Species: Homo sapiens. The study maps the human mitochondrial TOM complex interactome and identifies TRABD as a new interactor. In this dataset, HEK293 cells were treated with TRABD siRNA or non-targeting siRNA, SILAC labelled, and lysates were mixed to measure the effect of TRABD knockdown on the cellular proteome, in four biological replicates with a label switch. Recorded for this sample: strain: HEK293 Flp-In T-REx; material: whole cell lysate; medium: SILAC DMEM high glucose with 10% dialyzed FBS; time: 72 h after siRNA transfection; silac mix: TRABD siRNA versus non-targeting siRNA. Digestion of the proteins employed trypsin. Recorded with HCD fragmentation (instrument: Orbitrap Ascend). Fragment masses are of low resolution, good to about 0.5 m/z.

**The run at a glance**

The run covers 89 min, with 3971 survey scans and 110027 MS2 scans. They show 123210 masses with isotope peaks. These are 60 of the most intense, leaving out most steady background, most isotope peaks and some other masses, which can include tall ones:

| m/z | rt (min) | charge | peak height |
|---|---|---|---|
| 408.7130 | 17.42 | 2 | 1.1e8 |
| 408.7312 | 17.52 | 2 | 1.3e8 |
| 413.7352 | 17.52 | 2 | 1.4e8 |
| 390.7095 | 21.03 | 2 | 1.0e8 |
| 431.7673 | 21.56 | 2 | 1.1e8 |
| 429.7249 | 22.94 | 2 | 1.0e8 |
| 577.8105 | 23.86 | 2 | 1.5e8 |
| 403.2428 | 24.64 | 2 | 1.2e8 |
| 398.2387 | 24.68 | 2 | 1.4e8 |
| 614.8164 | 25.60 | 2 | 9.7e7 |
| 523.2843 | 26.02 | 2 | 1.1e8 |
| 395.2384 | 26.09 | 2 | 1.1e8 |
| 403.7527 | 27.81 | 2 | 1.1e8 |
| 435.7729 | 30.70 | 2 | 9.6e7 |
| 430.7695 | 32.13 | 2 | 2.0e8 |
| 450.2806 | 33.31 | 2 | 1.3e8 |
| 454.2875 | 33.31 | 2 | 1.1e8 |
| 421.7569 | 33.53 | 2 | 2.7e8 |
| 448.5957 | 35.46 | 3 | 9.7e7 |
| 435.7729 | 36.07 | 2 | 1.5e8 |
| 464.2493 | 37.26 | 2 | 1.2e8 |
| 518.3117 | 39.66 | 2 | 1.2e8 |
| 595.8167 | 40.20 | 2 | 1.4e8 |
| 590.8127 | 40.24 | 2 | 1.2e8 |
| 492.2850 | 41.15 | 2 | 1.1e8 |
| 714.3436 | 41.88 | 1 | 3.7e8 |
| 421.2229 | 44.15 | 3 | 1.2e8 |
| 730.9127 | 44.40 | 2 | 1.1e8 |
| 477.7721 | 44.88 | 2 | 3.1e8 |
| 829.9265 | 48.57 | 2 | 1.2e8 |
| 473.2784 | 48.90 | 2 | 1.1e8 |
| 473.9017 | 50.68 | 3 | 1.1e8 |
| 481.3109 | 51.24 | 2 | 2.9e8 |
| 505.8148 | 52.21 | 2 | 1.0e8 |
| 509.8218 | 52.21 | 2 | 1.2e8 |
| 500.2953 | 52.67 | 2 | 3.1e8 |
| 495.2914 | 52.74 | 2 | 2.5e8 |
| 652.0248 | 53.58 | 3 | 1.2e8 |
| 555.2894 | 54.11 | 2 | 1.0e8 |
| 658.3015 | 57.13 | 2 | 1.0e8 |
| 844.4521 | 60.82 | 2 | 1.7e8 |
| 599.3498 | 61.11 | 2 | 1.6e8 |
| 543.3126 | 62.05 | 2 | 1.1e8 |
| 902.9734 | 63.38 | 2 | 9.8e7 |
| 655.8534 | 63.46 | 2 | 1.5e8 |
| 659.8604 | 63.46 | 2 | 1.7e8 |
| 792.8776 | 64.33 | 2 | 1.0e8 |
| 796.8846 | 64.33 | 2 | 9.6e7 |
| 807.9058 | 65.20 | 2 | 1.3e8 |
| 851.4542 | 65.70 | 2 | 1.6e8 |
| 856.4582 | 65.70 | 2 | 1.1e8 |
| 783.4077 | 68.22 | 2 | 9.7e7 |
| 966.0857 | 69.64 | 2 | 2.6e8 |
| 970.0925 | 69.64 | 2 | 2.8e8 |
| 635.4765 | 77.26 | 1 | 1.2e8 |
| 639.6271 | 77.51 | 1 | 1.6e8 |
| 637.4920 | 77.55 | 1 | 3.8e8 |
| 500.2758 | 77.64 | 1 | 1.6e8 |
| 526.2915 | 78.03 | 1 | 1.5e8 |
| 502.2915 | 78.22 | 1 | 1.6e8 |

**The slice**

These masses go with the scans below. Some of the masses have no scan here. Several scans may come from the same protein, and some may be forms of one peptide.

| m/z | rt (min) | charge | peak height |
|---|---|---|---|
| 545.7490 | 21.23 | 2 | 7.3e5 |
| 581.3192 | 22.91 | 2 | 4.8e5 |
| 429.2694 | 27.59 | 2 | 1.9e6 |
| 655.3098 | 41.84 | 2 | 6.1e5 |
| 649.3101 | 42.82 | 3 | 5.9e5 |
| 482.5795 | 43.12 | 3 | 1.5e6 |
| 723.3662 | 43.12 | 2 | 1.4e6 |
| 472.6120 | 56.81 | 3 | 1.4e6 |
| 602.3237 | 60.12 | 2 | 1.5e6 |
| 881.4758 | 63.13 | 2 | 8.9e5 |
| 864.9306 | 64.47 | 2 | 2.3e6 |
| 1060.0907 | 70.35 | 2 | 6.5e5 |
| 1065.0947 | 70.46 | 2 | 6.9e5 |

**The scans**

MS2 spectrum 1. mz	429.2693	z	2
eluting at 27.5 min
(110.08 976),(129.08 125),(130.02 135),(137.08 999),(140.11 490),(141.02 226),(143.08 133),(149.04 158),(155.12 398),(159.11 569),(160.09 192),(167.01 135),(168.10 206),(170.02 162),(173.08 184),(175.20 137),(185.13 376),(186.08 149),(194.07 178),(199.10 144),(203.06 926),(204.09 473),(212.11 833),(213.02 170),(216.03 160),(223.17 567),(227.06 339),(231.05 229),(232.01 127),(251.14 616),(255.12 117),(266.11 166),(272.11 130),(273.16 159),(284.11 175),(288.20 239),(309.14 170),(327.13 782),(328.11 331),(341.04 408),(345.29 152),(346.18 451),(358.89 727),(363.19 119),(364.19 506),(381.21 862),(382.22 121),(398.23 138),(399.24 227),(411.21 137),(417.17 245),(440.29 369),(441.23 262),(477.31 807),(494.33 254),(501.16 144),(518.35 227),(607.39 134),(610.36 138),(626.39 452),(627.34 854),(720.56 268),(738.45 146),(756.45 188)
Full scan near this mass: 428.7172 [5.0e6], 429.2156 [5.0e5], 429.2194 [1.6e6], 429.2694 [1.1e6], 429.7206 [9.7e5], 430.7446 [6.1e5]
ID: HLILPEK[Label:13C(6)15N(2)]
Assignment confidence: confident
From: U5 small nuclear ribonucleoprotein 200 kDa helicase (SNRNP200, O75643)
Marked peaks:
mz,ion
137.08,y1-H2O
381.21,y3
477.31,b4
251.14,b2
223.17,a2
364.19,b3
346.18,b3-H2O
155.12,y1
720.56,y6
494.33,y4
284.11,y2
266.11,y2-H2O
607.39,y5
382.22,y3 isotope
363.19,y3-H2O

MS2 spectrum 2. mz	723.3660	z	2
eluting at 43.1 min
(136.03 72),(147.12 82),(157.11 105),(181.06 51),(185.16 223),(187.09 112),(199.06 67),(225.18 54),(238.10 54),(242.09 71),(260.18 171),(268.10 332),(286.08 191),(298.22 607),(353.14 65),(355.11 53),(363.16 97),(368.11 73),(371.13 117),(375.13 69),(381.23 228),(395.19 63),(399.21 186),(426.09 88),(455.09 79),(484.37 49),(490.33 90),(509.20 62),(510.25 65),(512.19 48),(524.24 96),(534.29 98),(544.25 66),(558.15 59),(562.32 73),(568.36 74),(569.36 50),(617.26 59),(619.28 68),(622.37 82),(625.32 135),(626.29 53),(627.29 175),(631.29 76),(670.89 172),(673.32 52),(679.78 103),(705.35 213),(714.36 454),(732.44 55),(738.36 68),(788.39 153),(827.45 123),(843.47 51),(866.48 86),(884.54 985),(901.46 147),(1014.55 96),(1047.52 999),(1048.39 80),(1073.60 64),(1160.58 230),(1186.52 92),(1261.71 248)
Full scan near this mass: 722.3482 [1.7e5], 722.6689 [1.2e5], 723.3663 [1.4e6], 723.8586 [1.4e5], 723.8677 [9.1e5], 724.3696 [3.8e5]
ID: SPTLYGISHDDLK
Assignment confidence: confident
From: U5 small nuclear ribonucleoprotein 200 kDa helicase (SNRNP200, O75643)
Marked peaks:
mz,ion
1047.52,y9
884.54,y8
268.10,b3-H2O
1261.71,y11
1160.58,y10
381.23,b4-H2O
185.16,b2
286.08,b3
399.21,b4
627.29,y5
670.89,y12-H2O^2
260.18,y2
827.45,y7
157.11,a2
679.78,y12^2
534.29,a5
524.24,y9^2
1186.52,b11
490.33,y4
866.48,y8-H2O
622.37,y11-H2O^2
147.12,y1
1048.39,y9 isotope
631.29,y11^2
562.32,b5
136.03,immonium Y
375.13,y3
619.28,b6
544.25,b5-H2O
732.44,b7

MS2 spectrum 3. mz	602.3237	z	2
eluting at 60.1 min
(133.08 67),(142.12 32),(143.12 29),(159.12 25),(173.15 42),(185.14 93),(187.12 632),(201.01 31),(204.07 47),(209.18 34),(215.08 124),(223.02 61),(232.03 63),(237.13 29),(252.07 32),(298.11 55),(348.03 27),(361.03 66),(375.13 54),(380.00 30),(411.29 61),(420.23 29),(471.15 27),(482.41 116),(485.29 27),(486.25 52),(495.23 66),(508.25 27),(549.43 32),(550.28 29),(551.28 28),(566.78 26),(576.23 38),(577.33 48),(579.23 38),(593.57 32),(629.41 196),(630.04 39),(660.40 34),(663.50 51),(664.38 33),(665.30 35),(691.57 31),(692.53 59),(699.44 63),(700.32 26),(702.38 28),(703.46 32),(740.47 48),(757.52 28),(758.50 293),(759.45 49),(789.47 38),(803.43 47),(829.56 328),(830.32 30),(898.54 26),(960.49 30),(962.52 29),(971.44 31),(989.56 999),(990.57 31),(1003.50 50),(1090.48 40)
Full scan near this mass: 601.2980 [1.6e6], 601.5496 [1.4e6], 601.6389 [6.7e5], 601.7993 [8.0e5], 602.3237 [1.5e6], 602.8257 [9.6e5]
ID: TIC[Carbamidomethyl]AEFAILR[Label:13C(6)15N(4)]
Assignment confidence: confident
From: U5 small nuclear ribonucleoprotein 200 kDa helicase (SNRNP200, O75643)
Marked peaks:
mz,ion
989.56,y8
187.12,a2
829.56,y7
758.50,y6
629.41,y5
215.08,b2
482.41,y4
185.14,y1
495.23,y8^2
411.29,y3
375.13,b3
759.45,y6 isotope
740.47,y6-H2O
990.57,y8 isotope
971.44,y8-H2O

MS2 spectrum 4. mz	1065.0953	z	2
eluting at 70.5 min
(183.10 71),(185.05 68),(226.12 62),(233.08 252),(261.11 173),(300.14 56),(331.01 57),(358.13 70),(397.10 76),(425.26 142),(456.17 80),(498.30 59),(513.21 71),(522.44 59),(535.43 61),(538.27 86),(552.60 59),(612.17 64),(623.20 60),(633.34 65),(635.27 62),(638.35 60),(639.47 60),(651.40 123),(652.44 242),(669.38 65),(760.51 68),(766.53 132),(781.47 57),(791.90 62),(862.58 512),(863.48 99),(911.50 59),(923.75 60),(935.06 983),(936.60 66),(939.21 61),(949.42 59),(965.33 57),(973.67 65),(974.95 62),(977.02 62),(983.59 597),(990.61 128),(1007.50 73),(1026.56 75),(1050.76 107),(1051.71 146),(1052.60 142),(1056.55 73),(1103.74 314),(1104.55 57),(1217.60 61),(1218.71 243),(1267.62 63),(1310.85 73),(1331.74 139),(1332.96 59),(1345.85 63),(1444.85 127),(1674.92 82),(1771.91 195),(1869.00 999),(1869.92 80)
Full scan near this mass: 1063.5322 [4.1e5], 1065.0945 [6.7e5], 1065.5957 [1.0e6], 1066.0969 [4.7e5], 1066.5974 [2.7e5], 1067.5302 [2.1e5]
ID: YPPPTELLDLQPLPVSALR[Label:13C(6)15N(4)]
Assignment confidence: confident
From: U5 small nuclear ribonucleoprotein 200 kDa helicase (SNRNP200, O75643)
Marked peaks:
mz,ion
1869.00,y17
935.06,y17^2
983.59,y18^2
862.58,y8
1103.74,y10
233.08,a2
1218.71,y11
652.44,y6
1771.91,y16
261.11,b2
1331.74,y12
990.61,y9
1444.85,y13
863.48,y8 isotope
538.27,b5-H2O or y5-NH3
1674.92,y15
1869.92,y17 isotope
456.17,y4
1026.56,b9
358.13,b3
185.05,y1
973.67,y9-NH3
1267.62,b11
635.27,y6-NH3
911.50,b8
1104.55,y10 isotope

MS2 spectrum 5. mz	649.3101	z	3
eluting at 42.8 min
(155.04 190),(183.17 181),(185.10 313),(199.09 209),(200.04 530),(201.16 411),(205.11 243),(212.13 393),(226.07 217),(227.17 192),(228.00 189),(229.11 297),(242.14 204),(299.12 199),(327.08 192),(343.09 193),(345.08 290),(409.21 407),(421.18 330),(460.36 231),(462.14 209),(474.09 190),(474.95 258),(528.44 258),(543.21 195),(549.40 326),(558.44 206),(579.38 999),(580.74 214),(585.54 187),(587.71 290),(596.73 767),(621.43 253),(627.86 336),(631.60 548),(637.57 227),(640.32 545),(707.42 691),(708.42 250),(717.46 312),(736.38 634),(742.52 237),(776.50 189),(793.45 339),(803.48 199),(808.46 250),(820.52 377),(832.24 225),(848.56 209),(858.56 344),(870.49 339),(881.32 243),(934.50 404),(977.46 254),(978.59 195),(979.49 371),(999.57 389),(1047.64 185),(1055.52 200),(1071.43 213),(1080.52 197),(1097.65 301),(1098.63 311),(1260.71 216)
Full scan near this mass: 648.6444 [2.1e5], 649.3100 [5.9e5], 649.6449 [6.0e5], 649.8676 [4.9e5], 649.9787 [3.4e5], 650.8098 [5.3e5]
ID: MTQNPNYYNLQGISHR[Label:13C(6)15N(4)]
Assignment confidence: confident
From: U5 small nuclear ribonucleoprotein 200 kDa helicase (SNRNP200, O75643)
Marked peaks:
mz,ion
579.38,y5
707.42,y6
736.38,y12^2
409.21,y3
934.50,y8
820.52,y7
793.45,y13^2
421.18,y10^3
549.40,y9^2
185.10,y1
1097.65,y9
708.42,y6 isotope
205.11,a2 or y3^2
881.32,b15^2
1260.71,y10
848.56,y14-H2O^2
803.48,y7-NH3
343.09,b3-H2O

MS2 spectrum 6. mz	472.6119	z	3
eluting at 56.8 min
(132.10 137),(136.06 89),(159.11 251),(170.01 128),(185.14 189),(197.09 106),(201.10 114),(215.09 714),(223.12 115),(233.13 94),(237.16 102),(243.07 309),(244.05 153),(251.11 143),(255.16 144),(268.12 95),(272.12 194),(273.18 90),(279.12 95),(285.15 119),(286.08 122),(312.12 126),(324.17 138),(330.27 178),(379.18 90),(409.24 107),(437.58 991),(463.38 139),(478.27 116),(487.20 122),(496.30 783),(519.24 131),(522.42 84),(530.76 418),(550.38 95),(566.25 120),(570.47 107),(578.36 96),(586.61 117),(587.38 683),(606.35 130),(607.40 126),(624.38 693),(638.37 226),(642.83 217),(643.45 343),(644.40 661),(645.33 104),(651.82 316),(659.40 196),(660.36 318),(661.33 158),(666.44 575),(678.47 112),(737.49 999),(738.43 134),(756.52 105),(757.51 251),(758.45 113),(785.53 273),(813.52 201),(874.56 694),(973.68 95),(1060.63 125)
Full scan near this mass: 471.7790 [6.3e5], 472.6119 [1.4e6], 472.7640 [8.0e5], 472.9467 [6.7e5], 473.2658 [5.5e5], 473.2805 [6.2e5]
ID: LELSVHLQPITR[Label:13C(6)15N(4)]
Assignment confidence: confident
From: U5 small nuclear ribonucleoprotein 200 kDa helicase (SNRNP200, O75643)
Marked peaks:
mz,ion
737.49,y6
437.58,y7^2
496.30,y4
215.09,a2
874.56,y7
624.38,y5
587.38,y10^2
530.76,y9^2
651.82,y11^2
243.07,b2
185.14,y1
738.43,y6 isotope
606.35,y5-H2O
1060.63,y9
487.20,y8^2
286.08,y2
478.27,y4-H2O or y8-H2O^2
973.68,y8
268.12,y2-H2O

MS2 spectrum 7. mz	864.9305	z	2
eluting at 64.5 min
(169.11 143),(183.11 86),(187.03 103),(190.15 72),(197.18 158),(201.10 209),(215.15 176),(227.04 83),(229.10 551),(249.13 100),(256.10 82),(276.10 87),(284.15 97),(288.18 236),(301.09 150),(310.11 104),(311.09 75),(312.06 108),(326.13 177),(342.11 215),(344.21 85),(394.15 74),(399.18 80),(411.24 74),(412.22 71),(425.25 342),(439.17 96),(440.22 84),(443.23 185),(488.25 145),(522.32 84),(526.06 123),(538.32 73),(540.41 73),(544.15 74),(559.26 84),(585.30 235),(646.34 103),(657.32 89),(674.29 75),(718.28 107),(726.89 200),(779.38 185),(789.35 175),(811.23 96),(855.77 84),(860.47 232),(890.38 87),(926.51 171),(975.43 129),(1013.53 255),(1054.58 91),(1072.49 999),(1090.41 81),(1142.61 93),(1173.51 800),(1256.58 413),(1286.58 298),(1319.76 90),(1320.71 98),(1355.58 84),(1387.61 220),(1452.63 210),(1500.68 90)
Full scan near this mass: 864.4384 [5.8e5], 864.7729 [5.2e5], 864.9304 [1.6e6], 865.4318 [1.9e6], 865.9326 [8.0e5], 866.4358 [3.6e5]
ID: VELTITPDFQWDEK[Label:13C(6)15N(2)]
Assignment confidence: confident
From: U5 small nuclear ribonucleoprotein 200 kDa helicase (SNRNP200, O75643)
Marked peaks:
mz,ion
1072.49,y8
1173.51,y9
229.10,b2
425.25,b4-H2O
1286.58,y10
585.30,y4
860.47,y6
1387.61,y11
342.11,b3
201.10,a2
443.23,b4
488.25,y7^2
975.43,y7
284.15,y2
1500.68,y12
657.32,b6
855.77,precursor-H2O^2
399.18,y3
538.32,b5-H2O

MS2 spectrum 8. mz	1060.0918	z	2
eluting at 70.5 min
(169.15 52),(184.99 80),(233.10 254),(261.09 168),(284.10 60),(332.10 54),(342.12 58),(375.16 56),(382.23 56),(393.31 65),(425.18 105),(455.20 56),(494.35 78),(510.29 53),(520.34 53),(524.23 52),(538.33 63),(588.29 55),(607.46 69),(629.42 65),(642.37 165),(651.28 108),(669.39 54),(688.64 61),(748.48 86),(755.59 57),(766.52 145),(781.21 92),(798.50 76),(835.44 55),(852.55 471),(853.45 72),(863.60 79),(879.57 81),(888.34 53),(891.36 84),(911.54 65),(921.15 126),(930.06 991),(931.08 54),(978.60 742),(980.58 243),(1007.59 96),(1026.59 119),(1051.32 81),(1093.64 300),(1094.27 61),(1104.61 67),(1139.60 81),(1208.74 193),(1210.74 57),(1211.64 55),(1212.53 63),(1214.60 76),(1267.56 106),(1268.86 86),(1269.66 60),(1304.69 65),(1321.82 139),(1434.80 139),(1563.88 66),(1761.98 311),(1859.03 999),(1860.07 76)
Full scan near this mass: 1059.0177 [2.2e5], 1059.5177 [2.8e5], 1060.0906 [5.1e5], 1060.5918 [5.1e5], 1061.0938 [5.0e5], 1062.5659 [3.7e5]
Compared with scan 4, the neutral mass is about 10.01 Da lighter. Recurring here: that scan's b2, b8, b9 and b11. Shifted by that mass: scan 4's y6 to 642.37, y8 to 852.55, y9 to 980.58, y10 to 1093.64, y11 to 1208.74.
ID: YPPPTELLDLQPLPVSALR
Assignment confidence: confident
From: U5 small nuclear ribonucleoprotein 200 kDa helicase (SNRNP200, O75643)
Marked peaks:
mz,ion
1859.03,y17
930.06,y17^2
978.60,y18^2
852.55,y8
1761.98,y16
1093.64,y10
233.10,a2
980.58,y9
1208.74,y11
261.09,b2
642.37,y6
1434.80,y13
1321.82,y12
921.15,y17-H2O^2
1026.59,b9
1267.56,b11
1139.60,b10
1051.32,precursor-H2O^2
798.50,b7
1860.07,y17 isotope
853.45,y8 isotope
1563.88,y14
911.54,b8
1304.69,y12-NH3
342.12,y3-NH3
755.59,y7
455.20,b4
835.44,y8-NH3

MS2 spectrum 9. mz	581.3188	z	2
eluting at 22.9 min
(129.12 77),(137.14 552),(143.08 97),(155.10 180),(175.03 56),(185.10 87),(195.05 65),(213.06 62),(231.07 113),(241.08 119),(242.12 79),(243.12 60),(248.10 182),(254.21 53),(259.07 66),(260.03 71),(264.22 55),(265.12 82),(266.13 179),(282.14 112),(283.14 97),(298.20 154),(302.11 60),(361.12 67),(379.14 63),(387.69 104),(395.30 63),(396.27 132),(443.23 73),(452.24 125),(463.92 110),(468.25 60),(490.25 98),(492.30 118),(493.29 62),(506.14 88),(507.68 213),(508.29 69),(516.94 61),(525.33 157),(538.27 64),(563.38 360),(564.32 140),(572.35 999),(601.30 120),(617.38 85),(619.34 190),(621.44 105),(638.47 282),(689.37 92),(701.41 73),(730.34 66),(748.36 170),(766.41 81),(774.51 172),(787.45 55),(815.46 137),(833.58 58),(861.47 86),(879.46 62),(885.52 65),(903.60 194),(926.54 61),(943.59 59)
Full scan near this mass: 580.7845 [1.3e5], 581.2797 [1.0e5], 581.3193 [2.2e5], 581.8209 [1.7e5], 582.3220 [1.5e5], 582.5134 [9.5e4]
ID: EEEK[Label:13C(6)15N(2)]LELQK[Label:13C(6)15N(2)]
Assignment confidence: confident
From: U5 small nuclear ribonucleoprotein 200 kDa helicase (SNRNP200, O75643)
Marked peaks:
mz,ion
572.35,precursor-H2O^2
137.14,y1-H2O
638.47,y5
903.60,y7
619.34,b5-H2O
155.10,y1
266.13,y2-NH3
774.51,y6
748.36,b6-H2O
525.33,y4
396.27,y3
452.24,y7^2
241.08,b2-H2O
231.07,a2
387.69,y6^2
283.14,y2
506.14,b4-H2O
861.47,b7-H2O
265.12,y2-H2O
766.41,b6
508.29,y4-NH3
259.07,b2
885.52,y7-H2O
879.46,b7
516.94,y8^2

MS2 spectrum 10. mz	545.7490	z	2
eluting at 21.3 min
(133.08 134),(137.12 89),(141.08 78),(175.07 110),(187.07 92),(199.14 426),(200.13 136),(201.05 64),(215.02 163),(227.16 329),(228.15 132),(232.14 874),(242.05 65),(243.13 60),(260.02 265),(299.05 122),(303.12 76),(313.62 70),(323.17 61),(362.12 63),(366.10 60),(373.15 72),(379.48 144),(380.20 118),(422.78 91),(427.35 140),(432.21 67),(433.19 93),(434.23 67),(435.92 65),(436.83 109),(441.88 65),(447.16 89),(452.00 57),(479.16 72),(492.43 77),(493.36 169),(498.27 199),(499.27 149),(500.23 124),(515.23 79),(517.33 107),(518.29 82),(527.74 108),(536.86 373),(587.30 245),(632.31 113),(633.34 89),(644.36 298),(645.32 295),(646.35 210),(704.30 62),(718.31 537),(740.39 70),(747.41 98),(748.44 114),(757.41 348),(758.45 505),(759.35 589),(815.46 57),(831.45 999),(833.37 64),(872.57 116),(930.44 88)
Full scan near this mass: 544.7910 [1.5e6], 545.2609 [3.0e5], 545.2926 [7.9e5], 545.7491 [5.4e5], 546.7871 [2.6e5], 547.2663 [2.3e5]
ID: C[Carbamidomethyl]VIMC[Carbamidomethyl]QGSK[Label:13C(6)15N(2)]
Assignment confidence: confident
From: U5 small nuclear ribonucleoprotein 200 kDa helicase (SNRNP200, O75643)
Marked peaks:
mz,ion
831.45,y7
232.14,a2
718.31,y6
536.86,precursor-H2O^2
260.02,b2
587.30,y5
427.35,y4
133.08,a1
299.05,y3
137.12,y1-H2O
930.44,y8
373.15,b3

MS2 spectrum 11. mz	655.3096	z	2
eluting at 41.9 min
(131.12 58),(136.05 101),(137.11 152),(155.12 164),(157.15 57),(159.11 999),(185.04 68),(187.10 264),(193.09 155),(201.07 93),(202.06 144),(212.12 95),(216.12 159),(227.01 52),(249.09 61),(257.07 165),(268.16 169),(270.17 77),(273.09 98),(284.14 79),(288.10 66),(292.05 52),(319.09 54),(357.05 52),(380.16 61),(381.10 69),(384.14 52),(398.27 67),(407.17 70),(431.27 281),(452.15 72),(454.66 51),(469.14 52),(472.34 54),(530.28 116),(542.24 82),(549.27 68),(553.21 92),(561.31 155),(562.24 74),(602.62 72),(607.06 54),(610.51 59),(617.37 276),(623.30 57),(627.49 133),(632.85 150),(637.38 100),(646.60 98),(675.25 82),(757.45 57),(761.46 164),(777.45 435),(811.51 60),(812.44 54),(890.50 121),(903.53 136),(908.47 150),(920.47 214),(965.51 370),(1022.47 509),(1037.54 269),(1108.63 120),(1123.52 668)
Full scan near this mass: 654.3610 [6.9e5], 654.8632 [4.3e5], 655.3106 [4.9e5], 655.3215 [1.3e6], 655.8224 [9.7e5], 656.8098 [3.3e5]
ID: NSAFESLYQDK[Label:13C(6)15N(2)]
Assignment confidence: confident
From: U5 small nuclear ribonucleoprotein 200 kDa helicase (SNRNP200, O75643)
Marked peaks:
mz,ion
1022.47,b9-H2O
1037.54,y8
155.12,y1
761.46,y6
561.31,y4
137.11,y1-H2O
202.06,b2
890.50,y7
1108.63,y9
136.05,immonium Y
273.09,b3
646.60,precursor-H2O^2
270.17,y2
562.24,y4 isotope
549.27,b5
185.04,b2-NH3
398.27,y3
380.16,y3-H2O

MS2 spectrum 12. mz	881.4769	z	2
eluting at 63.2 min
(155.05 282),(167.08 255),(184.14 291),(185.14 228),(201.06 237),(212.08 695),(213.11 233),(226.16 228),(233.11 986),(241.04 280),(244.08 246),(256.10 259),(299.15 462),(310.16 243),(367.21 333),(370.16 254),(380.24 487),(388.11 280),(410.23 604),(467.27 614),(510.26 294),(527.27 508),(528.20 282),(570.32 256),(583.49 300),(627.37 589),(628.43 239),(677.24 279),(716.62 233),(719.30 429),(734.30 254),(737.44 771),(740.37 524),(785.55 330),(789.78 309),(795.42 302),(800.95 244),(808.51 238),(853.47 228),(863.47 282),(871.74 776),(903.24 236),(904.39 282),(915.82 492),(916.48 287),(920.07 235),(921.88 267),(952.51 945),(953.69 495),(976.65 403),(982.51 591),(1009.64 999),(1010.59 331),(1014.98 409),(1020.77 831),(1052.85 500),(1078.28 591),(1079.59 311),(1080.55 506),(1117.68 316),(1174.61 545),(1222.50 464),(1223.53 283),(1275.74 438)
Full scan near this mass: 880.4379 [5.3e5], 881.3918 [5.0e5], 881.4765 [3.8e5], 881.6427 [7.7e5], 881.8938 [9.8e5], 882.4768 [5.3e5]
ID: EEEVTGPVIAPLFPQK[Label:13C(6)15N(2)]
Assignment confidence: confident
From: U5 small nuclear ribonucleoprotein 200 kDa helicase (SNRNP200, O75643)
Marked peaks:
mz,ion
1020.77,y9
737.44,y6
1174.61,y11
527.27,y4
380.24,y3
1275.74,y12
1117.68,y10
510.26,y4-NH3
155.05,y1
241.04,b2-H2O
388.11,b3
570.32,b5-H2O
370.16,b3-H2O
808.51,y7

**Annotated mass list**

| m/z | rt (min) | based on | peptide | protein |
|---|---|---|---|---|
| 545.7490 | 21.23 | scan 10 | C[Carbamidomethyl]VIMC[Carbamidomethyl]QGSK[Label:13C(6)15N(2)] | SNRNP200 |
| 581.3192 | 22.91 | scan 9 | EEEK[Label:13C(6)15N(2)]LELQK[Label:13C(6)15N(2)] | SNRNP200 |
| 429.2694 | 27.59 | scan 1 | HLILPEK[Label:13C(6)15N(2)] | SNRNP200 |
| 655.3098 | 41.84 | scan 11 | NSAFESLYQDK[Label:13C(6)15N(2)] | SNRNP200 |
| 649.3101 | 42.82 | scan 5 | MTQNPNYYNLQGISHR[Label:13C(6)15N(4)] | SNRNP200 |
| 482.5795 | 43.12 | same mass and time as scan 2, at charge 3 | SPTLYGISHDDLK | SNRNP200 |
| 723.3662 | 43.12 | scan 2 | SPTLYGISHDDLK | SNRNP200 |
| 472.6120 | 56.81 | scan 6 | LELSVHLQPITR[Label:13C(6)15N(4)] | SNRNP200 |
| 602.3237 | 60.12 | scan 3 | TIC[Carbamidomethyl]AEFAILR[Label:13C(6)15N(4)] | SNRNP200 |
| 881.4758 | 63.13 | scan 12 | EEEVTGPVIAPLFPQK[Label:13C(6)15N(2)] | SNRNP200 |
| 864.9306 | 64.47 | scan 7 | VELTITPDFQWDEK[Label:13C(6)15N(2)] | SNRNP200 |
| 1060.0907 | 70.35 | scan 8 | YPPPTELLDLQPLPVSALR | SNRNP200 |
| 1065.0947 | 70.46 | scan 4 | YPPPTELLDLQPLPVSALR[Label:13C(6)15N(4)] | SNRNP200 |

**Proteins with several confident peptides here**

- Scans 1, 2, 3, 4, 5, 6, 7, 8, 9, 10, 11 and 12: 11 peptides of U5 small nuclear ribonucleoprotein 200 kDa helicase (SNRNP200, O75643). These scans cover residues 932-944, 1031-1039, 1184-1195, 1200-1213, 1288-1324, 1357-1366, 1702-1710, 1764-1779 and 2044-2059 of its 2136 residues.